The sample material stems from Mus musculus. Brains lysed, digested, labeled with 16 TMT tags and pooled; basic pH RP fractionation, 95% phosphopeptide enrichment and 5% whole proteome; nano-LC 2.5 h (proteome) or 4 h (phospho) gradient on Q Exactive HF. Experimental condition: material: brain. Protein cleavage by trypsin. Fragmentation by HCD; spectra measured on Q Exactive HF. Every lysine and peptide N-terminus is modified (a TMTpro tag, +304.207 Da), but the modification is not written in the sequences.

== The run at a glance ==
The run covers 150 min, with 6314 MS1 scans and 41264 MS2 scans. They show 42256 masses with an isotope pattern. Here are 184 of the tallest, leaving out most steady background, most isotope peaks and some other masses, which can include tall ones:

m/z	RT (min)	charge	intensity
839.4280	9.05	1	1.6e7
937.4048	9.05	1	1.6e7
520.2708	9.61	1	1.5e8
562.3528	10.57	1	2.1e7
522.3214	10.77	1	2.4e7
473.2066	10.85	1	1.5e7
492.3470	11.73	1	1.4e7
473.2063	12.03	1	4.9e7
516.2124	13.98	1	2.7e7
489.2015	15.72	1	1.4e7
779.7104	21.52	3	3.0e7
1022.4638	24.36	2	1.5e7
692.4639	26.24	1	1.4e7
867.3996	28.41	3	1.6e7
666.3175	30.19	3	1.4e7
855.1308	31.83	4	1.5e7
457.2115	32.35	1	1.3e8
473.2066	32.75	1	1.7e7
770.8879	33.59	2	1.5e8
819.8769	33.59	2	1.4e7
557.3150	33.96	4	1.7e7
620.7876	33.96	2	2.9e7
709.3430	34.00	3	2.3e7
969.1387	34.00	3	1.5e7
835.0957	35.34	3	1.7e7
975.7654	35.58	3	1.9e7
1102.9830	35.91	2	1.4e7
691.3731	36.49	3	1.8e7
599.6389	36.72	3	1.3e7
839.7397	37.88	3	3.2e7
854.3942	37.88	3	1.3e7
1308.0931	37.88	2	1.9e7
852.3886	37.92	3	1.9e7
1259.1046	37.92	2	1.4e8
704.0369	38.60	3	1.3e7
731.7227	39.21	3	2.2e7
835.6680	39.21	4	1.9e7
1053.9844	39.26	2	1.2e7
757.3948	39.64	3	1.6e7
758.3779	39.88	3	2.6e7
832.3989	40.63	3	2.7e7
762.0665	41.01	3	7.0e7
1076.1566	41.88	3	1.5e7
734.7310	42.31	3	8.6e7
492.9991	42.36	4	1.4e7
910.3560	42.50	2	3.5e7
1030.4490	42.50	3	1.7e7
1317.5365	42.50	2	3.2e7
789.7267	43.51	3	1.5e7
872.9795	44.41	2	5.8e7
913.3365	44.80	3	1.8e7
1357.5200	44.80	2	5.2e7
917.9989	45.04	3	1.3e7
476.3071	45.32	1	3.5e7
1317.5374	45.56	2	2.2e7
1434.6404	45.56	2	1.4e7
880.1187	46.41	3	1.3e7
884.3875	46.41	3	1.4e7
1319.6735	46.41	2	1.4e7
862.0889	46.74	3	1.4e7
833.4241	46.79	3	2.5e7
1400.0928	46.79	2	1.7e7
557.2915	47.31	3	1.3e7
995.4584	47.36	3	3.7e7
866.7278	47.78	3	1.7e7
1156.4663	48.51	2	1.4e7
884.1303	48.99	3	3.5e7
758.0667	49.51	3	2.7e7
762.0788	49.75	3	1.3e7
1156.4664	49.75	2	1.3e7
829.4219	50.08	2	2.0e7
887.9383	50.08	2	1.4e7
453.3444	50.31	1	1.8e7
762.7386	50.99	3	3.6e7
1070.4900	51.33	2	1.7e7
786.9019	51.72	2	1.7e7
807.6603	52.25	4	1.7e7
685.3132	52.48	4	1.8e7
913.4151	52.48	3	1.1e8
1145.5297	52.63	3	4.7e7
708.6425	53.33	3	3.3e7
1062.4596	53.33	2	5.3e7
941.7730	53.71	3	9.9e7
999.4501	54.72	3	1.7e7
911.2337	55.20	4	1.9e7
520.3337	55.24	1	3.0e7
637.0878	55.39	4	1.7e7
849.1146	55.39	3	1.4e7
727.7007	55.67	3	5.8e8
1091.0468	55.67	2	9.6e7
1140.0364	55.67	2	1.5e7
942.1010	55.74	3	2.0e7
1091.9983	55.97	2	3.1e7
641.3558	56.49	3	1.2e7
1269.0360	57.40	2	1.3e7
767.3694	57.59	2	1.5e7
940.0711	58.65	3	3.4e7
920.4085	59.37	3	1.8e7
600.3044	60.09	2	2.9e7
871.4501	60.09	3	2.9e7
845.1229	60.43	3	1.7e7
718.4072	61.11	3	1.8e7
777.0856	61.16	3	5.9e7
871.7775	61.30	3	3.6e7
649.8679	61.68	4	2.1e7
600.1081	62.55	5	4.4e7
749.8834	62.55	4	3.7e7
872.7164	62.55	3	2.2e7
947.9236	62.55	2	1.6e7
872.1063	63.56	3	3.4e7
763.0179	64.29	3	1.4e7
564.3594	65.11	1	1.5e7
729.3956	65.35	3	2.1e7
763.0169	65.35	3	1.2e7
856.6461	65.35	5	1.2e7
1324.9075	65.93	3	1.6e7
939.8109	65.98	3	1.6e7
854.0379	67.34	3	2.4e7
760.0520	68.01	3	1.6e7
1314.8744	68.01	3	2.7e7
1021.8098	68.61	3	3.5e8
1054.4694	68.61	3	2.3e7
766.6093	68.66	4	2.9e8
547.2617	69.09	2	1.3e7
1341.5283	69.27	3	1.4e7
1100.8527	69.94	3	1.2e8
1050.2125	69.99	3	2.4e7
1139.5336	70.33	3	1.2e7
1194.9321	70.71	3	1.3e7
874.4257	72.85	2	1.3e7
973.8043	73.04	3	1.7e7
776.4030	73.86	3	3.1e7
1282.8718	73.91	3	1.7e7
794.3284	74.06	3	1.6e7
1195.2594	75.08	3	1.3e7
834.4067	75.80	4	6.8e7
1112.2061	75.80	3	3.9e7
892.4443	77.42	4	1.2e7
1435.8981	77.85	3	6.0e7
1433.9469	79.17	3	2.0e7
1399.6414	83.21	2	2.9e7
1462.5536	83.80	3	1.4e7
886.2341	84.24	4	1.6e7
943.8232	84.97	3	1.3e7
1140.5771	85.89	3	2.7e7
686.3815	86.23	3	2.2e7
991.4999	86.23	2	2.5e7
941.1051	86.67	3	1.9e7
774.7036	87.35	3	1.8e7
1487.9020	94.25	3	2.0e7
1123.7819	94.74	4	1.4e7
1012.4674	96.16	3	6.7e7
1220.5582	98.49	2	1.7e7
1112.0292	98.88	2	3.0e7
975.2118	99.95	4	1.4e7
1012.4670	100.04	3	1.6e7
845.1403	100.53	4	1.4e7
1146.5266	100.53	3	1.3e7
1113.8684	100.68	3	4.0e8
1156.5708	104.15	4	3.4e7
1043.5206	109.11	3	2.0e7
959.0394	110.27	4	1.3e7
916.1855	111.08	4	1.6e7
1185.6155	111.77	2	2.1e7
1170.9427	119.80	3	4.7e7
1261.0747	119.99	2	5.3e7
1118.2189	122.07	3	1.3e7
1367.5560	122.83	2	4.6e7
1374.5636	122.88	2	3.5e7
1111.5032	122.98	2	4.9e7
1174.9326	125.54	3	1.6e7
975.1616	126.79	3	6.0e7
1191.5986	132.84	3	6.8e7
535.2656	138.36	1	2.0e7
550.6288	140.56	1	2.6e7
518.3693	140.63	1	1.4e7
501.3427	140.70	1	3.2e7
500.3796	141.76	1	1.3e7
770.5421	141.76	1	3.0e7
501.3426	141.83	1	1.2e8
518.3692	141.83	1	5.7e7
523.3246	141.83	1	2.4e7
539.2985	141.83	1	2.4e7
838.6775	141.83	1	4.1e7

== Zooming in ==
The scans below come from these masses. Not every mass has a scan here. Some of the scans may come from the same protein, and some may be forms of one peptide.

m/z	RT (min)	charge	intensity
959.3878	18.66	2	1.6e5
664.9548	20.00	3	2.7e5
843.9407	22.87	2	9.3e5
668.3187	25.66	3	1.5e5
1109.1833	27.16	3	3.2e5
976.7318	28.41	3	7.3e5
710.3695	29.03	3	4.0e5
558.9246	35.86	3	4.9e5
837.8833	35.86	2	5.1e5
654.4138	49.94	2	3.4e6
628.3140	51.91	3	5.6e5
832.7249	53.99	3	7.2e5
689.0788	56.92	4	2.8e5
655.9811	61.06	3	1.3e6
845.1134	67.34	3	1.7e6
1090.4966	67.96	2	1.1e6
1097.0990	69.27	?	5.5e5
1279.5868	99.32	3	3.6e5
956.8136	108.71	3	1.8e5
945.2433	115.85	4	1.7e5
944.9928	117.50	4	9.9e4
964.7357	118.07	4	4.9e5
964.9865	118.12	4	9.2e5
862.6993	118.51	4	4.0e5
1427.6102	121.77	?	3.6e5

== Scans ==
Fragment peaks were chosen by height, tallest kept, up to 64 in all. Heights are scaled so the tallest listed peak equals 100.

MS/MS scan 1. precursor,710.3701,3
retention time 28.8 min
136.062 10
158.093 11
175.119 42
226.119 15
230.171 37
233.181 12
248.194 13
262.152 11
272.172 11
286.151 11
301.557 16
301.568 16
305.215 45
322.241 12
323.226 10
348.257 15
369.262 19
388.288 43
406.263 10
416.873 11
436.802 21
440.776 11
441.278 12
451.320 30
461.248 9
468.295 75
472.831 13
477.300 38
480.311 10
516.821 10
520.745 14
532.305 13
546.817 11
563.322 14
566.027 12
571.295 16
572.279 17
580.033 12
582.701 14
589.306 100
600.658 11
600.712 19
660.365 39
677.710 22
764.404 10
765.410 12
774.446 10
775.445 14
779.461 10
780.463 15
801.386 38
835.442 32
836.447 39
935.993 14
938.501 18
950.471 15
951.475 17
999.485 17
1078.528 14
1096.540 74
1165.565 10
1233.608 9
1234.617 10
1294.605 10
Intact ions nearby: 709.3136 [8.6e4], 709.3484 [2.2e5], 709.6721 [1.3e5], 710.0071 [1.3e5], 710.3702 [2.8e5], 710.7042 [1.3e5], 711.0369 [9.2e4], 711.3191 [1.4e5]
Fragment ions:
m/z 158.093: y1-NH3+
m/z 175.119: y1+
m/z 262.152: y2+
m/z 286.151: y6-H2O++
m/z 305.215: cleaved tag
m/z 369.262: b1++
m/z 461.248: y5+
m/z 468.295: b3-H3PO4++
m/z 516.821: b4-H3PO4++
m/z 571.295: y6-H2O+
m/z 572.279: y6-NH3+
m/z 589.306: y6+
m/z 677.710: parent-H3PO4+++
m/z 801.386: y8+
m/z 999.485: y10+
m/z 1078.528: y11-H2O+
m/z 1096.540: y11+
m/z 1165.565: y12-H3PO4+
m/z 1294.605: y13-H3PO4+
Putative IDs:
  KES[Phospho]PPTPDQGAASR [99%]
Protein: Serine/threonine-protein kinase PAK 5 (Pak5, Q8C015)

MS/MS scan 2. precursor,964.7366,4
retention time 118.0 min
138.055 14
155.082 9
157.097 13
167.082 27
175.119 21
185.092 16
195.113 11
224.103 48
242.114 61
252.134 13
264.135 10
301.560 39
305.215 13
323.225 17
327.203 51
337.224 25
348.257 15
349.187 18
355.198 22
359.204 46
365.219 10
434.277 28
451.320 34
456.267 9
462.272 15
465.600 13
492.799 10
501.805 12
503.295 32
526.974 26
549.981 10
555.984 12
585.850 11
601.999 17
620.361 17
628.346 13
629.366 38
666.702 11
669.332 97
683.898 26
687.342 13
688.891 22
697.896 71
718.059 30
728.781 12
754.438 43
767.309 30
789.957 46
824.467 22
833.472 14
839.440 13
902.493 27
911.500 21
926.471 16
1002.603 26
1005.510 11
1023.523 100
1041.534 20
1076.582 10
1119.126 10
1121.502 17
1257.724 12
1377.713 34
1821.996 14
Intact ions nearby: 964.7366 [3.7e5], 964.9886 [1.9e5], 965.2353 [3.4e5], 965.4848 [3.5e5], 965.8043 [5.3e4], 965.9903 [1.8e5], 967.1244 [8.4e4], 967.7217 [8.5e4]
Fragment ions:
m/z 155.082: internal PG
m/z 157.097: internal SP-CO
m/z 167.082: internal SP-H2O
m/z 175.119: y1+
m/z 185.092: internal SP
m/z 195.113: internal PP
m/z 224.103: internal PSG-H2O
m/z 242.114: internal PSG
m/z 252.134: internal PPG
m/z 305.215: cleaved tag
m/z 349.187: internal PPPG
m/z 355.198: internal GLPS
m/z 359.204: y3+
m/z 365.219: internal PPGL
m/z 462.272: internal PPPGL
m/z 465.600: b10+++
m/z 492.799: b6-H2O++
m/z 501.805: b6++
m/z 503.295: b11+++
m/z 526.974: b12+++
m/z 555.984: b13+++
m/z 585.850: b8++
m/z 620.361: b9-H2O++
m/z 629.366: b9++
m/z 669.332: y7-H3PO4+
m/z 688.891: b10-H2O++
m/z 697.896: b10++
m/z 754.438: b11++
m/z 767.309: y7+
m/z 789.957: b12++
m/z 824.467: b13-H2O++
m/z 833.472: b13++
m/z 839.440: y9-H3PO4+
m/z 911.500: b15-H3PO4++
m/z 926.471: y10-H3PO4+
m/z 1002.603: b6+
m/z 1023.523: y11-H3PO4+
m/z 1121.502: y11+
m/z 1257.724: b9+
m/z 1377.713: y15-H3PO4+
m/z 1821.996: b15-H3PO4+
Putative IDs:
  RLNNLSPASHLASSS[Phospho]PPPGLPSGLPSGLPSGS[Phospho]PSR [60%]
  RLNNLSPASHLASS[Phospho]SPPPGLPSGLPSGLPSGS[Phospho]PSR [10%]
  RLNNLSPASHLAS[Phospho]SSPPPGLPSGLPSGLPSGS[Phospho]PSR [5%]
  RLNNLSPASHLASSS[Phospho]PPPGLPSGLPSGLPS[Phospho]GSPSR [5%]
  something else [20%]
Same sequence; the site is what is uncertain.
Protein: SRC kinase signaling inhibitor 1 (Srcin1, Q9QWI6)

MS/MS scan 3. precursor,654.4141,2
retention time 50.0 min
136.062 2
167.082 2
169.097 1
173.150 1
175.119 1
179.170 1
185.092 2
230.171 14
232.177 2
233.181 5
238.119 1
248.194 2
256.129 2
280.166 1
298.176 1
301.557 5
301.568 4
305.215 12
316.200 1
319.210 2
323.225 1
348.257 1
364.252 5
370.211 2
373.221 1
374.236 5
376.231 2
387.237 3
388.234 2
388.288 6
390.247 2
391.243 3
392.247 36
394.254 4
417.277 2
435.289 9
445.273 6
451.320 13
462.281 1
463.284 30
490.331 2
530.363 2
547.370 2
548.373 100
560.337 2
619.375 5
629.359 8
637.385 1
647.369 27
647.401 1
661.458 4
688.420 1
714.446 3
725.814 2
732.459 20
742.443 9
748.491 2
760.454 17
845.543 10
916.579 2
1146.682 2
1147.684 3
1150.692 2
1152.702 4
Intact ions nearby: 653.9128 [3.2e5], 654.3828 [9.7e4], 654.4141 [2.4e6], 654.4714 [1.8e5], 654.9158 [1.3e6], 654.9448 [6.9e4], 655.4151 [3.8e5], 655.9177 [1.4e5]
Fragment ions:
m/z 167.082: internal PS-H2O
m/z 169.097: internal AP
m/z 185.092: internal PS
m/z 238.119: internal APS-H2O
m/z 256.129: internal APS
m/z 280.166: internal PSI-H2O
m/z 298.176: internal PSI
m/z 305.215: cleaved tag
m/z 364.252: a1+
m/z 392.247: b1+
m/z 435.289: a2+
m/z 445.273: b2-H2O+
m/z 451.320: y1+
m/z 463.284: b2+
m/z 530.363: y2-H2O+
m/z 548.373: y2+
m/z 560.337: b3+
m/z 619.375: a4+
m/z 629.359: b4-H2O+
m/z 647.369: b4+
m/z 661.458: y3+
m/z 732.459: a5+
m/z 742.443: b5-H2O+
m/z 748.491: y4+
m/z 760.454: b5+
m/z 845.543: y5+
m/z 916.579: y6+
Putative IDs:
  SAPSIPK [99%]
Protein: Malate dehydrogenase, cytoplasmic (Mdh1, P14152)

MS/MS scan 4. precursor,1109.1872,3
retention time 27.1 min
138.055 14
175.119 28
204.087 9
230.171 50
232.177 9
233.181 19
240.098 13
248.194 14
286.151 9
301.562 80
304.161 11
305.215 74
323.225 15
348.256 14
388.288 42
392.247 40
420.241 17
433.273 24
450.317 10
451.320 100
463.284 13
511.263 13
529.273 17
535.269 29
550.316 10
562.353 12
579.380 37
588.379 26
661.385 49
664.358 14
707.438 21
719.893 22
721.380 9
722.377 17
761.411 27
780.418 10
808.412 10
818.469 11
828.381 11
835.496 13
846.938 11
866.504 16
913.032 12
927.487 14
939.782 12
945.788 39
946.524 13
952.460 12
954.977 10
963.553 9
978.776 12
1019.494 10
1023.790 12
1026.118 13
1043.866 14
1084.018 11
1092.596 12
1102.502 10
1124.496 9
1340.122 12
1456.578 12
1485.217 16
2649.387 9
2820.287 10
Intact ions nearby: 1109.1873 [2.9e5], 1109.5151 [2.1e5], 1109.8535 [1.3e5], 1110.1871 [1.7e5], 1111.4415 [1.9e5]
Fragment ions:
m/z 305.215: cleaved tag
m/z 392.247: b1+
m/z 451.320: y1+
m/z 463.284: b2+
m/z 550.316: b3+
m/z 562.353: y2-NH3+
m/z 579.380: y2+
m/z 664.358: b4+
m/z 707.438: y3+
m/z 719.893: b9-H3PO4++
m/z 721.380: b5+
m/z 780.418: a6+
m/z 808.412: b6+
m/z 818.469: y4-NH3+
m/z 835.496: y4+
m/z 946.524: y5-NH3+
m/z 963.553: y5+
m/z 1092.596: y6+
Putative IDs:
  SASNGSKT[Phospho]DT[Phospho]EEEEEQQQQK [95%]
Protein: Transcription factor 20 (Tcf20, Q9EPQ8)

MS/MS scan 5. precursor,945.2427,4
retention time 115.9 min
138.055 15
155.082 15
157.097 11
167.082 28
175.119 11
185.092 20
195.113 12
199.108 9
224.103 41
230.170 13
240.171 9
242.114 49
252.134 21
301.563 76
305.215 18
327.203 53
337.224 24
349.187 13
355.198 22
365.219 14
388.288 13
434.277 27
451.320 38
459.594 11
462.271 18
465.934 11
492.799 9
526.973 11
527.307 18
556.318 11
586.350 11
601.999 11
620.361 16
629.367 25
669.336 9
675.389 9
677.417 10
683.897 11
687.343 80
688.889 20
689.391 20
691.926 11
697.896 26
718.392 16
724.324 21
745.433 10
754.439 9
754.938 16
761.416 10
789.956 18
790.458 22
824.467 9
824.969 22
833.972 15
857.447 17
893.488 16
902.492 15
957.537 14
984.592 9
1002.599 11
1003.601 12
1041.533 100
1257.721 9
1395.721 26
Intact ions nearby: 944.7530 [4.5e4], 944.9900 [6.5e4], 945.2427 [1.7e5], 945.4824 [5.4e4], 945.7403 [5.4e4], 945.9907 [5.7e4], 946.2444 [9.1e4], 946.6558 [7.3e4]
Fragment ions:
m/z 175.119: y1+
m/z 224.103: internal PSG-H2O
m/z 242.114: internal PSG
m/z 252.134: y5++
m/z 305.215: cleaved tag
m/z 349.187: internal PPPG
m/z 355.198: internal GLPS
m/z 365.219: internal PPGL
m/z 462.271: internal PPPGL
m/z 492.799: b6-H2O++
m/z 526.973: b12+++
m/z 527.307: b12+++ isotope
m/z 620.361: b9-H2O++
m/z 629.367: b9++
m/z 669.336: y7-H2O+
m/z 687.343: y7+
m/z 688.889: b10-H2O++
m/z 689.391: b10-NH3++
m/z 697.896: b10++
m/z 745.433: b11-H2O++
m/z 754.439: b11++
m/z 754.938: b11++ isotope
m/z 789.956: b12++
m/z 790.458: b12++ isotope
m/z 824.467: b13-H3PO4++
m/z 824.969: b13-H3PO4++ isotope
m/z 857.447: y9+
m/z 984.592: b6-H2O+
m/z 1002.599: b6+
m/z 1003.601: b6+ isotope
m/z 1041.533: y11+
m/z 1257.721: b9+
m/z 1395.721: y15+
Putative IDs:
  RLNNLSPASHLAS[Phospho]SSPPPGLPSGLPSGLPSGSPSR selected as M+2 [55%]
  RLNNLSPASHLASSS[Phospho]PPPGLPSGLPSGLPSGSPSR selected as M+2 [25%]
  RLNNLSPASHLASS[Phospho]SPPPGLPSGLPSGLPSGSPSR selected as M+2 [5%]
  RLNNLS[Phospho]PASHLASSSPPPGLPSGLPSGLPSGSPSR selected as M+2 [5%]
Same sequence; the site is what is uncertain.
Protein: SRC kinase signaling inhibitor 1 (Srcin1, Q9QWI6)

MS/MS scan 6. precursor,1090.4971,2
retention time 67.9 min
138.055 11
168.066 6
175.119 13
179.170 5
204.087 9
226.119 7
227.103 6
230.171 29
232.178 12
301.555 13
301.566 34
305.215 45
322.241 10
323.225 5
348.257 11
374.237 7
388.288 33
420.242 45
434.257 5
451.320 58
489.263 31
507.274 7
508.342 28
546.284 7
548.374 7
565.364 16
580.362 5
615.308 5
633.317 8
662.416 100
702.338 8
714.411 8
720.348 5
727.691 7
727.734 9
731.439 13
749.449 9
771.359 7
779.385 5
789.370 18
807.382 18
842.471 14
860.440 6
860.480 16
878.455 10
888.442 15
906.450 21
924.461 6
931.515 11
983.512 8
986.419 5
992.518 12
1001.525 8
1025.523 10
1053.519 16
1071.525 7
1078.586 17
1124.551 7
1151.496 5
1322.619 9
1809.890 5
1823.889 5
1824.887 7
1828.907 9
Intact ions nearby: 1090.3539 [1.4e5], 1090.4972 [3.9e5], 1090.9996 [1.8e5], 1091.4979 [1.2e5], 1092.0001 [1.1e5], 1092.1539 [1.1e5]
Fragment ions:
m/z 305.215: cleaved tag
m/z 420.242: b1+
m/z 451.320: y1+
m/z 489.263: b2-H2O+
m/z 507.274: b2+
m/z 508.342: y2+
m/z 546.284: b3-H2O+
m/z 565.364: y3+
m/z 633.317: b4-H3PO4+
m/z 662.416: y4+
m/z 720.348: b5-H3PO4+
m/z 731.439: y5-H3PO4+
m/z 807.382: b6-H3PO4+
m/z 860.480: y6-H3PO4+
m/z 906.450: b7-H3PO4+
m/z 931.515: y7-H3PO4+
m/z 986.419: b7-H2O+
m/z 1053.519: b8-H3PO4+
m/z 1078.586: y8-H3PO4+
m/z 1124.551: b9-H3PO4+
m/z 1151.496: b8+
Putative IDs:
  DSGS[Phospho]SSVFAES[Phospho]PGGK [45%]
  DSGSS[Phospho]SVFAES[Phospho]PGGK [30%]
  DS[Phospho]GSSSVFAES[Phospho]PGGK [10%]
  DSGSSS[Phospho]VFAES[Phospho]PGGK [10%]
Same sequence; the site is what is uncertain.
Protein: SRC kinase signaling inhibitor 1 (Srcin1, Q9QWI6)

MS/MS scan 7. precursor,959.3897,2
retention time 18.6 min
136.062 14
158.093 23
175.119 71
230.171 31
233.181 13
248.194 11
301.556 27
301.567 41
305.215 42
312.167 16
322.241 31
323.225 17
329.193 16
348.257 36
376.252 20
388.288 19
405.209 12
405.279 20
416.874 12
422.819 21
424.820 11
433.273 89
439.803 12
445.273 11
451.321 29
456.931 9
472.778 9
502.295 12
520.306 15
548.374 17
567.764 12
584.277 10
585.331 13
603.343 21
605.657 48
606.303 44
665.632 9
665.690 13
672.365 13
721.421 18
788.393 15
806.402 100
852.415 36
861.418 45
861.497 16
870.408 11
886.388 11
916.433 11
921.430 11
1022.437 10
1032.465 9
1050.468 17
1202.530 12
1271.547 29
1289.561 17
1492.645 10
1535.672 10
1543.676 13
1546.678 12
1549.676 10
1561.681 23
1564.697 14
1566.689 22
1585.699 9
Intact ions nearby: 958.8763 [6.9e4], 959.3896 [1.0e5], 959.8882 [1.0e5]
Fragment ions:
m/z 158.093: y1-NH3+
m/z 175.119: y1+
m/z 305.215: cleaved tag
m/z 405.209: y3+
m/z 405.279: a1+
m/z 433.273: b1+
m/z 502.295: b2-H2O+
m/z 520.306: b2+
m/z 603.343: b3-H3PO4+
m/z 788.393: y7-H2O+
m/z 806.402: y7+
m/z 921.430: y8+
m/z 1032.465: y9-H2O+
m/z 1050.468: y9+
Putative IDs:
  QST[Phospho]S[Phospho]EDSLNSTER [75%]
  QS[Phospho]TS[Phospho]EDSLNSTER [5%]
  something else [20%]
Same sequence; the site is what is uncertain.
Protein: Transcription factor HIVEP2 (Hivep2, Q3UHF7), if the peptide is right

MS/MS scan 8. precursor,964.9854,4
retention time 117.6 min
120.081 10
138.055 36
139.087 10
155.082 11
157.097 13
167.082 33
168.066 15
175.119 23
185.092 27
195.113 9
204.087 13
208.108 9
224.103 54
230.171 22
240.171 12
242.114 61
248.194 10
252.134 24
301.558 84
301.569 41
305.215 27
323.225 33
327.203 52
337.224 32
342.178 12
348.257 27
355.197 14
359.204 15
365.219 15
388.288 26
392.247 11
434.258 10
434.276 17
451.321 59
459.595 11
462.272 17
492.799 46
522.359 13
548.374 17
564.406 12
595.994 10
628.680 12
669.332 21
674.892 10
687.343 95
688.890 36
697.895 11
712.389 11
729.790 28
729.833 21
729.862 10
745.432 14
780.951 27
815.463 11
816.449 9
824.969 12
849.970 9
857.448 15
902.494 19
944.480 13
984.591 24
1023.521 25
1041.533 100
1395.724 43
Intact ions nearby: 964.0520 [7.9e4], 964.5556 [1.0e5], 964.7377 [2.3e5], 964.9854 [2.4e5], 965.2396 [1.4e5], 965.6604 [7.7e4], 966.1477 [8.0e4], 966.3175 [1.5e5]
Fragment ions:
m/z 175.119: y1+
m/z 224.103: internal PSG-H2O
m/z 242.114: internal PSG
m/z 252.134: y5++
m/z 305.215: cleaved tag
m/z 342.178: y3-NH3+
m/z 355.197: internal GLPS
m/z 359.204: y3+
m/z 365.219: internal PPGL
m/z 462.272: internal PPPGL
m/z 492.799: b6-H3PO4++
m/z 669.332: y7-H2O+
m/z 687.343: y7+
m/z 688.890: b10-H3PO4++
m/z 745.432: b11-H3PO4++
m/z 780.951: b12-H3PO4++
m/z 857.448: y9+
m/z 944.480: y10+
m/z 984.591: b6-H3PO4+
m/z 1023.521: y11-H2O+
m/z 1041.533: y11+
m/z 1395.724: y15+
Putative IDs:
  RLNNLS[Phospho]PASHLASSS[Phospho]PPPGLPSGLPSGLPSGSPSR selected as M+1 [65%]
  RLNNLS[Phospho]PASHLASS[Phospho]SPPPGLPSGLPSGLPSGSPSR selected as M+1 [15%]
  RLNNLS[Phospho]PASHLAS[Phospho]SSPPPGLPSGLPSGLPSGSPSR selected as M+1 [10%]
Same sequence; the site is what is uncertain.
Protein: SRC kinase signaling inhibitor 1 (Srcin1, Q9QWI6)

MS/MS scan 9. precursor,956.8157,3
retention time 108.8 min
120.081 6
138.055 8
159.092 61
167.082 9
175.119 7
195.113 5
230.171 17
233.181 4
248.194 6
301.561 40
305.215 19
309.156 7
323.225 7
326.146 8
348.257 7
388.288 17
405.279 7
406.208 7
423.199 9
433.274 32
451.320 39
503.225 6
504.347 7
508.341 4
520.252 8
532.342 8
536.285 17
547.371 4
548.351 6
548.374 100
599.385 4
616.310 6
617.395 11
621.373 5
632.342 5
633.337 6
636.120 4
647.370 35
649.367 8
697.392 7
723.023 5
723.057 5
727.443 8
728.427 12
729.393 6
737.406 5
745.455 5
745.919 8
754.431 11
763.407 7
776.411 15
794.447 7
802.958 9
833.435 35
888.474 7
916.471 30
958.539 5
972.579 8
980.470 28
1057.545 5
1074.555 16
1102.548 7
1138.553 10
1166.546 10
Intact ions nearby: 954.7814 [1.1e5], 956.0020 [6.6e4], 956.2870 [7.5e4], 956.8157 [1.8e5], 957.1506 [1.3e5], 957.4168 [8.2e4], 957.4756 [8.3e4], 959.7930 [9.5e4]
Fragment ions:
m/z 159.092: imm W
m/z 195.113: internal PP
m/z 305.215: cleaved tag
m/z 309.156: internal PPN
m/z 326.146: internal PNN
m/z 405.279: a1+
m/z 406.208: internal PPPN
m/z 423.199: internal PPNN
m/z 433.274: b1+
m/z 451.320: y1+
m/z 504.347: a2+
m/z 520.252: internal PPPNN
m/z 532.342: b2+
m/z 536.285: internal PPNNL
m/z 548.374: y2+
m/z 617.395: y3-H3PO4+
m/z 633.337: internal PPPNNL
m/z 647.370: b3+
m/z 649.367: internal PPNNLL
m/z 745.455: y4-H3PO4+
m/z 754.431: y11-H3PO4++
m/z 776.411: b4+
m/z 802.958: y12-H3PO4++
m/z 833.435: b5+
m/z 916.471: b6-CH4SO+
m/z 972.579: y6-H3PO4+
m/z 980.470: b6+
m/z 1102.548: b7-CH4SO+
m/z 1138.553: a7+
m/z 1166.546: b7+
Putative IDs:
  QVDEGM[Oxidation]WPPPNNLLNQS[Phospho]PK [99%]
Protein: SRC kinase signaling inhibitor 1 (Srcin1, Q9QWI6)

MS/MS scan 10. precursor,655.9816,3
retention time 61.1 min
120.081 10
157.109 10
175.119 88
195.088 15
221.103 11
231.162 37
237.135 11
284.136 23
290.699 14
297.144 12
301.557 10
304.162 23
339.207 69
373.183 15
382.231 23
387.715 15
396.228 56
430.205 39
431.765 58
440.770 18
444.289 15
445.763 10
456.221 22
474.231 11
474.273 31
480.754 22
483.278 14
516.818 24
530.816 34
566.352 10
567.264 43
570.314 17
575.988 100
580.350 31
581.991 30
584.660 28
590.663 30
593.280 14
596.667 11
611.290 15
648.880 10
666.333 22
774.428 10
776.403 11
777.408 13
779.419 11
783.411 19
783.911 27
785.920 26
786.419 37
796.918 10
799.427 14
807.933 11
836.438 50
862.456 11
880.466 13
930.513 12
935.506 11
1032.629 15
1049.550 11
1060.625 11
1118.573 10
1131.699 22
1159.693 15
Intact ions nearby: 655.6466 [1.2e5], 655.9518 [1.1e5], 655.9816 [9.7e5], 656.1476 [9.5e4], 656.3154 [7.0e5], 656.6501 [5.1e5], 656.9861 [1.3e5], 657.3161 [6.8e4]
Fragment ions:
m/z 120.081: imm F
m/z 157.109: y1-H2O+
m/z 175.119: y1+
m/z 231.162: b1++
m/z 304.162: y2+
m/z 339.207: b3-H3PO4++
m/z 373.183: y3-H3PO4+
m/z 396.228: b4-H3PO4++
m/z 445.763: b5-H3PO4++
m/z 474.231: y4-H3PO4+
m/z 474.273: b6-H3PO4++
m/z 530.816: b7-H3PO4++
m/z 580.350: b8-H3PO4++
m/z 611.290: y5-H3PO4+
m/z 648.880: b9-H3PO4++
m/z 880.466: y8-H3PO4+
m/z 1060.625: b7-H3PO4+
m/z 1159.693: b8-H3PO4+
Putative IDs:
  RFS[Phospho]NVGLVHTS[Phospho]ER [95%]
Protein: SRC kinase signaling inhibitor 1 (Srcin1, Q9QWI6)

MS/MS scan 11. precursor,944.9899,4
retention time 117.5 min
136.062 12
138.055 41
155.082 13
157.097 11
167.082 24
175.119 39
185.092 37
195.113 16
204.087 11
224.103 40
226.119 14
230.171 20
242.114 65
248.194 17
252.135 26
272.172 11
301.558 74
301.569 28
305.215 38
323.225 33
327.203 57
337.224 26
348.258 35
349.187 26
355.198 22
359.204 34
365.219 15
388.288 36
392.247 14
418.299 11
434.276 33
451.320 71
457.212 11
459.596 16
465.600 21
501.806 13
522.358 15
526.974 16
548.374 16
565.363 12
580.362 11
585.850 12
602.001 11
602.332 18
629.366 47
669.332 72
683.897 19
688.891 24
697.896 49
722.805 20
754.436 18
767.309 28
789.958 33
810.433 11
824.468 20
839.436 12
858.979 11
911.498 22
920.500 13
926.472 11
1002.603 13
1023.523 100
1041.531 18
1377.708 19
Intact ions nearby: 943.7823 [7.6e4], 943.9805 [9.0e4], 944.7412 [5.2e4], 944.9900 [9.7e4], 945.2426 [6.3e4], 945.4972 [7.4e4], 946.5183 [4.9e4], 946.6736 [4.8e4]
Fragment ions:
m/z 175.119: y1+
m/z 224.103: internal PSG-H2O
m/z 242.114: internal PSG
m/z 252.135: internal PPG
m/z 305.215: cleaved tag
m/z 349.187: internal PPPG
m/z 355.198: internal GLPS
m/z 359.204: y3+
m/z 365.219: internal PPGL
m/z 465.600: b10+++
m/z 501.806: b6++
m/z 526.974: b12+++
m/z 585.850: b8++
m/z 629.366: b9++
m/z 669.332: y7-H3PO4+
m/z 688.891: b10-H2O++
m/z 697.896: b10++
m/z 754.436: b11++
m/z 767.309: y7+
m/z 789.958: b12++
m/z 824.468: b13-H2O++
m/z 839.436: y9-H3PO4+
m/z 911.498: b15-H2O++
m/z 920.500: b15++
m/z 926.472: y10-H3PO4+
m/z 1002.603: b6+
m/z 1023.523: y11-H3PO4+
m/z 1377.708: y15-H3PO4+
Putative IDs:
  RLNNLSPASHLASSSPPPGLPSGLPSGLPSGS[Phospho]PSR selected as M+1 [75%]
  RLNNLSPASHLASSSPPPGLPSGLPSGLPS[Phospho]GSPSR selected as M+1 [10%]
Same sequence; the site is what is uncertain.
Protein: SRC kinase signaling inhibitor 1 (Srcin1, Q9QWI6)

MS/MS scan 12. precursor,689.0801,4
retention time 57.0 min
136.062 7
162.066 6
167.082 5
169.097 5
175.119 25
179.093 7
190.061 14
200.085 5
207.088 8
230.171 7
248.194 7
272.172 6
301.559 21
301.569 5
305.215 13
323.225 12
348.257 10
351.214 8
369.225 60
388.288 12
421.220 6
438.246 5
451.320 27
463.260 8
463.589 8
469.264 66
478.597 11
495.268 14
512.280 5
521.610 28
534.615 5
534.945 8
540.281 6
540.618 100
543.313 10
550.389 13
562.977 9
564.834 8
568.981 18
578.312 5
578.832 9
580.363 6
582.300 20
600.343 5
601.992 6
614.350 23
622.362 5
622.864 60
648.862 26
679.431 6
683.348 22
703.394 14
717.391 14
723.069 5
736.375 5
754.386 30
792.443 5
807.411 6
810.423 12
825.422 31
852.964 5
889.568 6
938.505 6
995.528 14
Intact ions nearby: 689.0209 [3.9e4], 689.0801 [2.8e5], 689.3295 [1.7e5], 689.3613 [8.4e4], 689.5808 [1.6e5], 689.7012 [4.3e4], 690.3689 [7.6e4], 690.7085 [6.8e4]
Fragment ions:
m/z 175.119: y1+
m/z 272.172: y2+
m/z 305.215: cleaved tag
m/z 351.214: y3-H2O+
m/z 369.225: y3+
m/z 438.246: y4-H3PO4+
m/z 495.268: y5-H3PO4+
m/z 543.313: b6++
m/z 578.832: b7++
m/z 582.300: y6-H3PO4+
m/z 614.350: b8++
m/z 648.862: b9-H3PO4++
m/z 683.348: y7-H3PO4+
m/z 717.391: b10-H3PO4++
m/z 754.386: y8-H3PO4+
m/z 810.423: b12-H3PO4++
m/z 825.422: y9-H3PO4+
m/z 938.505: y10-H3PO4+
m/z 995.528: y11-H3PO4+
Putative IDs:
  YRPLHNAAS[Phospho]HEGLAATSGS[Phospho]PPR [99%]
Protein: Sterile alpha motif domain-containing protein 14 (Samd14, Q8K070)

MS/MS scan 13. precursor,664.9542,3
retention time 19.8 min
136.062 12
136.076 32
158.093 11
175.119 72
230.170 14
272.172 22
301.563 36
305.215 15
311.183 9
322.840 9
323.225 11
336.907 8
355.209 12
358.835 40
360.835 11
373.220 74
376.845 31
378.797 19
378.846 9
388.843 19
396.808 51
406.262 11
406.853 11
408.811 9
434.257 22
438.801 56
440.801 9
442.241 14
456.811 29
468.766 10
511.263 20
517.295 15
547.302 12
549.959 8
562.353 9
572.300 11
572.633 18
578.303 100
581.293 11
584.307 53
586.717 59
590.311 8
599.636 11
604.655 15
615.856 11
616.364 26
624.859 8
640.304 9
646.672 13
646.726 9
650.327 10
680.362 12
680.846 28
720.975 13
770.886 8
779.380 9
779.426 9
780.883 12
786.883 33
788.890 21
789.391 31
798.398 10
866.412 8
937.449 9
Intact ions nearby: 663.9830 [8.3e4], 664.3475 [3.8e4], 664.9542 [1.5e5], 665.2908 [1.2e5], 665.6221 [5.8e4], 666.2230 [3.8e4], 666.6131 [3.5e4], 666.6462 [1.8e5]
Fragment ions:
m/z 136.076: imm Y
m/z 158.093: y1-NH3+
m/z 175.119: y1+
m/z 305.215: cleaved tag
m/z 355.209: y3-H2O+
m/z 373.220: y3+
m/z 406.262: a1+
m/z 434.257: b1+
m/z 442.241: y4-H3PO4+
m/z 517.295: b2-CH4SO+
m/z 581.293: b2+
m/z 616.364: b3-CH4SO+
m/z 680.362: b3+
m/z 779.426: b4-CH4SO+
Putative IDs:
  EM[Oxidation]VYASRES[Phospho]S[Phospho]PTR [40%]
  EM[Oxidation]VY[Phospho]ASRESS[Phospho]PTR [30%]
  EM[Oxidation]VYAS[Phospho]RESS[Phospho]PTR [25%]
Same sequence; the site is what is uncertain.
Protein: SRC kinase signaling inhibitor 1 (Srcin1, Q9QWI6)

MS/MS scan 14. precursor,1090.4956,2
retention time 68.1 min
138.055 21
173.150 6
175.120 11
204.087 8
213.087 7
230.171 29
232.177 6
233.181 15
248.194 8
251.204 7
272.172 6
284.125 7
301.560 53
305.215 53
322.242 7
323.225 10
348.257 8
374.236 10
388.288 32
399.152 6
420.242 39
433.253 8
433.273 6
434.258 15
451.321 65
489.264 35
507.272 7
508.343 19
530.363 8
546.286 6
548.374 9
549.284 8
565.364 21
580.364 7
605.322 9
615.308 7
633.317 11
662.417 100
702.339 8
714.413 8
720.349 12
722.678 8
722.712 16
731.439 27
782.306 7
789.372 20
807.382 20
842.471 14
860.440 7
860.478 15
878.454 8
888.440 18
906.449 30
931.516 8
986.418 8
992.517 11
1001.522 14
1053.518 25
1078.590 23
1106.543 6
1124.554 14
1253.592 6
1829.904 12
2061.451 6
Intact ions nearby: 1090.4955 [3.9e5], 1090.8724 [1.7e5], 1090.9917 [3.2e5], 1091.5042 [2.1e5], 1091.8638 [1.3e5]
Fragment ions:
m/z 305.215: cleaved tag
m/z 420.242: b1+
m/z 451.321: y1+
m/z 489.264: b2-H2O+
m/z 507.272: b2+
m/z 508.343: y2+
m/z 546.286: b3-H2O+
m/z 565.364: y3+
m/z 633.317: b4-H3PO4+
m/z 662.417: y4+
m/z 720.349: b5-H3PO4+
m/z 731.439: y5-H3PO4+
m/z 807.382: b6-H3PO4+
m/z 860.478: y6-H3PO4+
m/z 906.449: b7-H3PO4+
m/z 931.516: y7-H3PO4+
m/z 986.418: b7-H2O+
m/z 1053.518: b8-H3PO4+
m/z 1078.590: y8-H3PO4+
m/z 1124.554: b9-H3PO4+
m/z 1253.592: b10-H3PO4+
Putative IDs:
  DSGS[Phospho]SSVFAES[Phospho]PGGK [40%]
  DSGSS[Phospho]SVFAES[Phospho]PGGK [25%]
  DS[Phospho]GSSSVFAES[Phospho]PGGK [25%]
  DSGSSS[Phospho]VFAES[Phospho]PGGK [5%]
Same sequence; the site is what is uncertain.
Protein: SRC kinase signaling inhibitor 1 (Srcin1, Q9QWI6)

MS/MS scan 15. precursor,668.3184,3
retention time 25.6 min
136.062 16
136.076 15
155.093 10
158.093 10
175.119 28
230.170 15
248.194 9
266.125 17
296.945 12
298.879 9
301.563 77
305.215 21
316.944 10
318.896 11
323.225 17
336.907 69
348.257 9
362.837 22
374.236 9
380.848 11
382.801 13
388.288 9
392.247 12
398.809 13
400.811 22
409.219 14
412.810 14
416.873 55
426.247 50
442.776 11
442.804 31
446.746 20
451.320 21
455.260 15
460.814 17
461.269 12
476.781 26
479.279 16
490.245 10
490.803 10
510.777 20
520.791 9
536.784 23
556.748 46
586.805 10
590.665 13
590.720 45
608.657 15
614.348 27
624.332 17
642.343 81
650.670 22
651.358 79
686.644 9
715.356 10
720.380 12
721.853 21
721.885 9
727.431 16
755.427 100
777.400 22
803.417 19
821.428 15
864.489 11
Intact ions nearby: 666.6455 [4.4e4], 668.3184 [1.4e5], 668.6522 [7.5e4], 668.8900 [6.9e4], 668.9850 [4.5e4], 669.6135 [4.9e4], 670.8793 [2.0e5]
Fragment ions:
m/z 136.076: imm Y
m/z 158.093: y1-NH3+
m/z 175.119: y1+
m/z 305.215: cleaved tag
m/z 392.247: b1+
m/z 426.247: y4-CH4SO+
m/z 446.746: b5++
m/z 461.269: b2-H2O+
m/z 479.279: b2+
m/z 490.245: y4+
m/z 510.777: b6++
m/z 614.348: a3+
m/z 624.332: b3-H2O+
m/z 642.343: b3+
m/z 651.358: y6-CH4SO+
m/z 715.356: y6+
m/z 727.431: a4+
m/z 755.427: b4+
Putative IDs:
  SSYLHQTS[Phospho]PQPAM[Oxidation]R [85%]
  SSYLHQT[Phospho]SPQPAM[Oxidation]R [10%]
Same sequence; the site is what is uncertain.
Protein: Serine/threonine-protein kinase PAK 5 (Pak5, Q8C015)

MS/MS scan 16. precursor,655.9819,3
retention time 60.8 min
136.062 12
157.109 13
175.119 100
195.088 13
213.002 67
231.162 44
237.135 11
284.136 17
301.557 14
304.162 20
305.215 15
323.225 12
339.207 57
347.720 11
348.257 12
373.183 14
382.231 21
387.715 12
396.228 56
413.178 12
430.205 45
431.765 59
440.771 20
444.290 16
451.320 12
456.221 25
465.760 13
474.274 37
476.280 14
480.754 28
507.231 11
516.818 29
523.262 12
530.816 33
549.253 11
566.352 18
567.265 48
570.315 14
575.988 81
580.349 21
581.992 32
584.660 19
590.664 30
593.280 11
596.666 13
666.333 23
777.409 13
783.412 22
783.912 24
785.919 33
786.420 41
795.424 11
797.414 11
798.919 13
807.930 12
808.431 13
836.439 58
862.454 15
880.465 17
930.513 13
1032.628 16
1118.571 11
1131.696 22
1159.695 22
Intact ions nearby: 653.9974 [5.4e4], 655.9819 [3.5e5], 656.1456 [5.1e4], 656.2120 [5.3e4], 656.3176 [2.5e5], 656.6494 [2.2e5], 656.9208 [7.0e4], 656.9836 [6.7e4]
The same precursor as scan 10 and at about the same time. Recurring here: that scan's b1++, y1+ and y2+.
Fragment ions:
m/z 157.109: y1-H2O+
m/z 175.119: y1+
m/z 231.162: b1++
m/z 304.162: y2+
m/z 305.215: cleaved tag
m/z 339.207: b3-H3PO4++
m/z 373.183: y3-H3PO4+
m/z 396.228: b4-H3PO4++
m/z 474.274: b6-H3PO4++
m/z 523.262: b6++
m/z 530.816: b7-H3PO4++
m/z 580.349: b8-H3PO4++
m/z 880.465: y8-H3PO4+
m/z 1159.695: b8-H3PO4+
Putative IDs:
  RFS[Phospho]NVGLVHTS[Phospho]ER [90%]
Protein: SRC kinase signaling inhibitor 1 (Srcin1, Q9QWI6)

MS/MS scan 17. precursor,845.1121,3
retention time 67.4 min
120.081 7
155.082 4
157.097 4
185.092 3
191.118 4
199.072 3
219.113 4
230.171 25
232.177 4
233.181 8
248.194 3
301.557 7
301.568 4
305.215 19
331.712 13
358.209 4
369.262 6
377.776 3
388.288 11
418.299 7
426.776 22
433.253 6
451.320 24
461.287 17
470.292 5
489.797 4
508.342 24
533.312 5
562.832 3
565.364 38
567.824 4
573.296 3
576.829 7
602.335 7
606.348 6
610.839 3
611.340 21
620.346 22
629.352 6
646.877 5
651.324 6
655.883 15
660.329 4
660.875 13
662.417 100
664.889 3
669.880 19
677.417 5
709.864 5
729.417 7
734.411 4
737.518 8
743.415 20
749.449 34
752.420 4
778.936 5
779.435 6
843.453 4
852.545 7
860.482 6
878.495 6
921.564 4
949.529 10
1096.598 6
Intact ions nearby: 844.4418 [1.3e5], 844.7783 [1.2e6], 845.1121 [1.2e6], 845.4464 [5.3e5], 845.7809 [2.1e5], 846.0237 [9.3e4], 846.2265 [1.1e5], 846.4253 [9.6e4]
Fragment ions:
m/z 120.081: imm F
m/z 155.082: internal PG
m/z 157.097: internal SP-CO
m/z 185.092: internal SP
m/z 191.118: internal FA-CO
m/z 219.113: internal FA
m/z 305.215: cleaved tag
m/z 331.712: y4++
m/z 369.262: b1++
m/z 426.776: b2++
m/z 451.320: y1+
m/z 461.287: b3-H3PO4++
m/z 489.797: b4-H3PO4++
m/z 508.342: y2+
m/z 533.312: b5-H3PO4++
m/z 565.364: y3+
m/z 573.296: b5-H2O++
m/z 576.829: b6-H3PO4++
m/z 620.346: b7-H3PO4++
m/z 660.329: b7-H2O++
m/z 662.417: y4+
m/z 669.880: b8-H3PO4++
m/z 709.864: b8-H2O++
m/z 737.518: b1+
m/z 743.415: b9-H3PO4++
m/z 749.449: y5+
m/z 778.936: b10-H3PO4++
m/z 779.435: b10-H3PO4++ isotope
m/z 843.453: b11-H3PO4++
m/z 852.545: b2+
m/z 860.482: y6-H2O+
m/z 878.495: y6+
m/z 921.564: b3-H3PO4+
m/z 949.529: y7+
m/z 1096.598: y8+
Putative IDs:
  KDS[Phospho]GSSSVFAESPGGK selected as M+1 [90%]
  KDSGS[Phospho]SSVFAESPGGK selected as M+1 [5%]
Same sequence; the site is what is uncertain.
Protein: SRC kinase signaling inhibitor 1 (Srcin1, Q9QWI6)

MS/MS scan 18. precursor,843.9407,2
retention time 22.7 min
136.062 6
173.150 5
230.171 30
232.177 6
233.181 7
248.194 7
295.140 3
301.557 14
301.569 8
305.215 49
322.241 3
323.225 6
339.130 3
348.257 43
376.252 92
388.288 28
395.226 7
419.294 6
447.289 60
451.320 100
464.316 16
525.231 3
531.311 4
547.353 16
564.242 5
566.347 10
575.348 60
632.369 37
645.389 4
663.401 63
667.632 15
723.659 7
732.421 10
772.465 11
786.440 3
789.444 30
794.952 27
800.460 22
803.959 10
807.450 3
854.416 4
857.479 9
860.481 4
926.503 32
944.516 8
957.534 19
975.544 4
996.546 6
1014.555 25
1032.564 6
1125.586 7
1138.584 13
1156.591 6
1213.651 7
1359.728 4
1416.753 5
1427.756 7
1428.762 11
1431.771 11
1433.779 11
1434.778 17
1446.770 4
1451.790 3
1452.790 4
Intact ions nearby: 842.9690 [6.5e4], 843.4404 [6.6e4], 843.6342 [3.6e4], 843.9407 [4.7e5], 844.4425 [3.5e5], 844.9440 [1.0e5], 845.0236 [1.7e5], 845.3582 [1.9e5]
Fragment ions:
m/z 305.215: cleaved tag
m/z 348.257: a1+
m/z 376.252: b1+
m/z 395.226: y5-H3PO4++
m/z 419.294: a2+
m/z 447.289: b2+
m/z 451.320: y1+
m/z 547.353: a3+
m/z 566.347: y2+
m/z 575.348: b3+
m/z 632.369: b4+
m/z 645.389: y3-H2O+
m/z 663.401: y3+
m/z 732.421: y4-H3PO4+
m/z 772.465: a6+
m/z 789.444: y5-H3PO4+
m/z 794.952: parent-H3PO4++
m/z 800.460: b6+
m/z 857.479: b7+
m/z 860.481: y6-H3PO4+
m/z 926.503: b8-H3PO4+
m/z 957.534: y7-H3PO4+
m/z 1014.555: y8-H3PO4+
m/z 1138.584: b10-H3PO4+
m/z 1213.651: y10-H3PO4+
Putative IDs:
  AAQGPAGS[Phospho]PDK [99%]
Protein: SRC kinase signaling inhibitor 1 (Srcin1, Q9QWI6)

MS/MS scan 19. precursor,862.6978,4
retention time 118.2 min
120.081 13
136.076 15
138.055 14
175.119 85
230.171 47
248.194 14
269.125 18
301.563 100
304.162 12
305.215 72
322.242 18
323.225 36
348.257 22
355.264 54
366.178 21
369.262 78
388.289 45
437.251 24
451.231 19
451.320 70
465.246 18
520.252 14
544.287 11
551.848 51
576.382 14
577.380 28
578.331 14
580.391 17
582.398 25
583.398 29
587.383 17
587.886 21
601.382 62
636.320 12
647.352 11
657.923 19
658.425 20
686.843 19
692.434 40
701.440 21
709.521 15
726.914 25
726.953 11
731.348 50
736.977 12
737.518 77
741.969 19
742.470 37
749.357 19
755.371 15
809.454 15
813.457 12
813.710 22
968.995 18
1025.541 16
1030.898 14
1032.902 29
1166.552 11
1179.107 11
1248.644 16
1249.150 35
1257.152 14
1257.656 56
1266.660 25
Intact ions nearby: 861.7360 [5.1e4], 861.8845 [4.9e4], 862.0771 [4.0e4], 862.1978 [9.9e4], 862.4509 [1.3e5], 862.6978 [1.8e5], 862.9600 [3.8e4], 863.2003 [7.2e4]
Fragment ions:
m/z 120.081: imm F
m/z 175.119: y1+
m/z 269.125: internal PGN
m/z 304.162: y2+
m/z 305.215: cleaved tag
m/z 366.178: y6-H3PO4++
m/z 369.262: b1++
m/z 451.231: y3+
m/z 465.246: internal PPGNV
m/z 520.252: y4-H3PO4+
m/z 544.287: y9-H3PO4++
m/z 551.848: b5++
m/z 578.331: internal PPGNVI
m/z 601.382: b6++
m/z 657.923: b7++
m/z 658.425: b7++ isotope
m/z 692.434: b8-H3PO4++
m/z 709.521: a1+
m/z 731.348: y6-H3PO4+
m/z 737.518: b1+
m/z 741.969: b9-H3PO4++
m/z 742.470: b9-H3PO4++ isotope
Putative IDs:
  KPPGNVIS[Phospho]VIQHTNSLSRPNS[Phospho]FER selected as M+2 [45%]
  KPPGNVISVIQHTNS[Phospho]LSRPNS[Phospho]FER selected as M+2 [30%]
  KPPGNVISVIQHT[Phospho]NSLSRPNS[Phospho]FER selected as M+2 [10%]
  something else [15%]
Same sequence; the site is what is uncertain.
Protein: Transcription factor HIVEP2 (Hivep2, Q3UHF7)

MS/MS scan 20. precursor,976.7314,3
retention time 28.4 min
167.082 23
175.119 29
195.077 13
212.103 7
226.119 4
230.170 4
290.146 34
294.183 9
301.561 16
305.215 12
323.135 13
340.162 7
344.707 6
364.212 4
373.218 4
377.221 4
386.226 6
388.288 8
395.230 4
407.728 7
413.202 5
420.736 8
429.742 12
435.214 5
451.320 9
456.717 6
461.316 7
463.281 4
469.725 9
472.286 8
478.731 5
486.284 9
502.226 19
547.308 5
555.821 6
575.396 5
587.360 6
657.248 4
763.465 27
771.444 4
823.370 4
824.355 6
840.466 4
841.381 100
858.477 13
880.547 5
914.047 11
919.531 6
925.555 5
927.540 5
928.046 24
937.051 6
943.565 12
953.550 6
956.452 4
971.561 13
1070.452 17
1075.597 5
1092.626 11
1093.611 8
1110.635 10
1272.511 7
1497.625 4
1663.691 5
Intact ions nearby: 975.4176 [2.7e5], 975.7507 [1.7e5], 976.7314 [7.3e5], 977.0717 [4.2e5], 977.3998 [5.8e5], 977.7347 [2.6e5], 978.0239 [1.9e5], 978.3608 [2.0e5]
Fragment ions:
m/z 175.119: y1+
m/z 290.146: y2+
m/z 294.183: b3-H3PO4++
m/z 305.215: cleaved tag
m/z 340.162: internal PNQ
m/z 344.707: b4-H3PO4++
m/z 435.214: b5-H3PO4++
m/z 461.316: b1+
m/z 478.731: b6-H3PO4++
m/z 502.226: y4+
m/z 587.360: b3-H3PO4+
m/z 823.370: y7-H2O+
m/z 824.355: y7-NH3+
m/z 841.381: y7+
m/z 956.452: b6-H3PO4+
m/z 1070.452: y10+
m/z 1272.511: y12+
m/z 1497.625: y14+
m/z 1663.691: y16-H3PO4+
Putative IDs:
  RGS[Phospho]TT[Phospho]SIPS[Phospho]PQSDGGDPNQPDDR [55%]
  RGS[Phospho]TTS[Phospho]IPS[Phospho]PQSDGGDPNQPDDR [40%]
Same sequence; the site is what is uncertain.
Protein: Nucleotidyltransferase MB21D2 (Mb21d2, Q8C525)

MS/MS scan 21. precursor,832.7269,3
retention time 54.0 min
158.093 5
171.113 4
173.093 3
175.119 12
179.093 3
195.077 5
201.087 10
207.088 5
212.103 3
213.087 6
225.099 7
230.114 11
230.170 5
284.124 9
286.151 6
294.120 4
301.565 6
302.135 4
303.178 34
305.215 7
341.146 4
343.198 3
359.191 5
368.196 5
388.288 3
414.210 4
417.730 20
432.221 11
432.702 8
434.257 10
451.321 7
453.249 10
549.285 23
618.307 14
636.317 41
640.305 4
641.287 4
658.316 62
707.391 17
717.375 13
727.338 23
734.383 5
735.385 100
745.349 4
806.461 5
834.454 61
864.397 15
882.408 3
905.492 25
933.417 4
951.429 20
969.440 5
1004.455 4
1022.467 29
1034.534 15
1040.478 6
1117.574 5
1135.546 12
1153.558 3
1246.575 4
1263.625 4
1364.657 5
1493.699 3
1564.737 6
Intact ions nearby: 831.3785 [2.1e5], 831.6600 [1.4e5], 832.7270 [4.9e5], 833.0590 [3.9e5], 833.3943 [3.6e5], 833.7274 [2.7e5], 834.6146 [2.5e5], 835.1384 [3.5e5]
Fragment ions:
m/z 158.093: y1-NH3+
m/z 171.113: internal VA
m/z 173.093: internal AE-CO
m/z 175.119: y1+
m/z 201.087: internal AE
m/z 207.088: internal SH-H2O
m/z 212.103: internal TQ-H2O
m/z 225.099: internal SH
m/z 230.114: internal TQ
m/z 284.124: internal DSV-H2O
m/z 286.151: y2-NH3+
m/z 302.135: internal DSV
m/z 303.178: y2+
m/z 305.215: cleaved tag
m/z 343.198: internal TQL
m/z 414.210: y3-H2O+
m/z 432.221: y3+
m/z 432.702: y7-H3PO4++
m/z 434.257: b1+
m/z 549.285: b2+
m/z 618.307: b3-H2O+
m/z 636.317: b3+
m/z 640.305: y5-H2O+
m/z 641.287: y5-NH3+
m/z 658.316: y5+
m/z 707.391: a4+
m/z 717.375: b4-H2O+
m/z 727.338: y6-H3PO4+
m/z 735.385: b4+
m/z 806.461: a5+
m/z 834.454: b5+
m/z 864.397: y7-H3PO4+
m/z 905.492: b6+
m/z 951.429: y8-H3PO4+
m/z 1022.467: y9-H3PO4+
m/z 1034.534: b7+
m/z 1117.574: b8-H2O+
m/z 1135.546: y10-H3PO4+
m/z 1364.657: y12-H3PO4+
m/z 1493.699: y13-H3PO4+
m/z 1564.737: y14-H3PO4+
Putative IDs:
  EDSVVAETQLASHS[Phospho]PEEQR [90%]
  EDSVVAETQLAS[Phospho]HSPEEQR [5%]
Same sequence; the site is what is uncertain.
Protein: LIM domain only 7 (Lmo7, A0AAQ4VMW3)

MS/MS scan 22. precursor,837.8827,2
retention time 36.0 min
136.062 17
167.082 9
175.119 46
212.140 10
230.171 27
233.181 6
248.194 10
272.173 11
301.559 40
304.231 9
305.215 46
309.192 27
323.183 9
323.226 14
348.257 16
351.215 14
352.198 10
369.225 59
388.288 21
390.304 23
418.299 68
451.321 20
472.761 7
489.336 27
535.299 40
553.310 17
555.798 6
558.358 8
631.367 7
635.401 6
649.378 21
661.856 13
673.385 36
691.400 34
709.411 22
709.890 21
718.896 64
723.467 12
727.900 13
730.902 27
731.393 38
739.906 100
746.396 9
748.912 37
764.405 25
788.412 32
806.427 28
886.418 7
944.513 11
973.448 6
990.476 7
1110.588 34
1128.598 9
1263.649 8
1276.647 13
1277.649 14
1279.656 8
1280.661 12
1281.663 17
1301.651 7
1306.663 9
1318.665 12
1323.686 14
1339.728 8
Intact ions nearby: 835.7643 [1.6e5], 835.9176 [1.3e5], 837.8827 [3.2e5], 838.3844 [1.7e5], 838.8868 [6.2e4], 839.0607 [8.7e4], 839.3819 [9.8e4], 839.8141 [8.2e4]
Fragment ions:
m/z 175.119: y1+
m/z 272.173: y2+
m/z 305.215: cleaved tag
m/z 351.215: y3-H2O+
m/z 352.198: y3-NH3+
m/z 369.225: y3+
m/z 390.304: a1+
m/z 418.299: b1+
m/z 472.761: b6-H3PO4++
m/z 489.336: b2+
m/z 535.299: y5-H3PO4+
m/z 558.358: b3-H3PO4+
m/z 673.385: b4-H3PO4+
m/z 691.400: y6-H3PO4+
m/z 788.412: b5-H3PO4+
m/z 806.427: y7-H3PO4+
m/z 944.513: b6-H3PO4+
Putative IDs:
  LAS[Phospho]DDRPS[Phospho]PPR [99%]
Protein: RNA-binding protein 10 (Rbm10, Q99KG3)

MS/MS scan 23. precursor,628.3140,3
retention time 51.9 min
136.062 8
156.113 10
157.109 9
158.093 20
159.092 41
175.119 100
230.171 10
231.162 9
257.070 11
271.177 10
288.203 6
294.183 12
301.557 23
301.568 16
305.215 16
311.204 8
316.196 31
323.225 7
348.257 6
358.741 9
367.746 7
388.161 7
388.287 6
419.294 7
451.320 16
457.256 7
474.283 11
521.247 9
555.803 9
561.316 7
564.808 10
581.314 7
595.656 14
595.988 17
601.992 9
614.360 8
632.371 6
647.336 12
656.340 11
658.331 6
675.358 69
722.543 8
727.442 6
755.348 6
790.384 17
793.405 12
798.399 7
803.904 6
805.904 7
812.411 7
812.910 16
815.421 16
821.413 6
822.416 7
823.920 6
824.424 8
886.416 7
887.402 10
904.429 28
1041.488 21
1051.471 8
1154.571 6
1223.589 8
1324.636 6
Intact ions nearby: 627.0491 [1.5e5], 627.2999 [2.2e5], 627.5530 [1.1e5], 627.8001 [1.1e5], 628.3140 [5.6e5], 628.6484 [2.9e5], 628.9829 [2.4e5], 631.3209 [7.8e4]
Fragment ions:
m/z 157.109: y1-H2O+
m/z 158.093: y1-NH3+
m/z 159.092: imm W
m/z 175.119: y1+
m/z 231.162: b1++
m/z 271.177: y2-NH3+
m/z 288.203: y2+
m/z 305.215: cleaved tag
m/z 316.196: b3-H3PO4++
m/z 388.161: internal NSW
m/z 457.256: y3-NH3+
m/z 474.283: y3+
m/z 521.247: y8++
m/z 555.803: b7-H3PO4++
m/z 561.316: y4+
m/z 595.656: parent-H3PO4+++
m/z 595.988: parent-H3PO4+++ isotope
m/z 656.340: b9-H3PO4++
m/z 658.331: y5-NH3+
m/z 675.358: y5+
m/z 790.384: y6+
m/z 886.416: y7-H2O+
m/z 887.402: y7-NH3+
m/z 904.429: y7+
m/z 1041.488: y8+
m/z 1154.571: y9+
m/z 1223.589: y10-H3PO4+
m/z 1324.636: y11-H3PO4+
Putative IDs:
  RTS[Phospho]LHNDNSWIR [75%]
  RT[Phospho]SLHNDNSWIR [20%]
Same sequence; the site is what is uncertain.
Protein: LIM domain only 7 (Lmo7, A0AAQ4VMW3)

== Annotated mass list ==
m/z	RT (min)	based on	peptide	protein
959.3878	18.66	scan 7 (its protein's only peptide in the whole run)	QST[Phospho]S[Phospho]EDSLNSTER (uncertain)	Hivep2, if the peptide is right (rests on one peptide)
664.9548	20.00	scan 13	EM[Oxidation]VYASRES[Phospho]S[Phospho]PTR (site uncertain)	Srcin1
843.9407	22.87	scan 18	AAQGPAGS[Phospho]PDK	Srcin1
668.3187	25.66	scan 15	SSYLHQTS[Phospho]PQPAM[Oxidation]R (site uncertain)	Pak5
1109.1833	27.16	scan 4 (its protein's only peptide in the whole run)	SASNGSKT[Phospho]DT[Phospho]EEEEEQQQQK	Tcf20 (rests on one peptide)
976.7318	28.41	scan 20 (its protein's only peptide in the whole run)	RGS[Phospho]TT[Phospho]SIPS[Phospho]PQSDGGDPNQPDDR (site uncertain)	Mb21d2 (rests on one peptide)
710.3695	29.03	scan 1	KES[Phospho]PPTPDQGAASR	Pak5
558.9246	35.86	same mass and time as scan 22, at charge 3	LAS[Phospho]DDRPS[Phospho]PPR	Rbm10
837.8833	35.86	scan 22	LAS[Phospho]DDRPS[Phospho]PPR	Rbm10
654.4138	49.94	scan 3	SAPSIPK	Mdh1
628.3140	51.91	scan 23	RTS[Phospho]LHNDNSWIR (site uncertain)	Lmo7
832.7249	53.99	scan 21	EDSVVAETQLASHS[Phospho]PEEQR (site uncertain)	Lmo7
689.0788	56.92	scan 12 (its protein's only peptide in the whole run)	YRPLHNAAS[Phospho]HEGLAATSGS[Phospho]PPR	Samd14 (rests on one peptide)
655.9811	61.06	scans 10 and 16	RFS[Phospho]NVGLVHTS[Phospho]ER	Srcin1
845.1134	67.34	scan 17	KDS[Phospho]GSSSVFAESPGGK selected as M+1 (site uncertain)	Srcin1
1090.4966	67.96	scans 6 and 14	DSGS[Phospho]SSVFAES[Phospho]PGGK (site uncertain)	Srcin1
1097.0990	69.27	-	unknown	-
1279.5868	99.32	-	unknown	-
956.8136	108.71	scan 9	QVDEGM[Oxidation]WPPPNNLLNQS[Phospho]PK	Srcin1
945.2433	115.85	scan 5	RLNNLSPASHLAS[Phospho]SSPPPGLPSGLPSGLPSGSPSR selected as M+2 (site uncertain)	Srcin1
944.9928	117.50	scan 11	RLNNLSPASHLASSSPPPGLPSGLPSGLPSGS[Phospho]PSR selected as M+1 (site uncertain)	Srcin1
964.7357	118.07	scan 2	RLNNLSPASHLASSS[Phospho]PPPGLPSGLPSGLPSGS[Phospho]PSR (site uncertain)	Srcin1
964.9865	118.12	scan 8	RLNNLS[Phospho]PASHLASSS[Phospho]PPPGLPSGLPSGLPSGSPSR selected as M+1 (site uncertain)	Srcin1
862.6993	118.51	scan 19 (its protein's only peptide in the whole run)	KPPGNVIS[Phospho]VIQHTNSLSRPNS[Phospho]FER selected as M+2 (site uncertain)	Hivep2 (rests on one peptide)
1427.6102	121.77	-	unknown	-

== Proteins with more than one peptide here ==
- Scans 1 and 15: 2 peptides of Serine/threonine-protein kinase PAK 5 (Pak5, Q8C015). These scans cover residues 102-115 and 270-283 of its 719 residues.
- Scans 2, 5, 6, 8, 9, 10, 11, 13, 14, 16, 17 and 18: 7 peptides of SRC kinase signaling inhibitor 1 (Srcin1, Q9QWI6). These scans cover residues 77-89, 348-395, 577-592, 895-913 and 1178-1188 of its 1250 residues.
- Scans 21 and 23: 2 peptides of LIM domain only 7 (Lmo7, A0AAQ4VMW3). These scans cover residues 800-818 and 1514-1525 of its 1713 residues.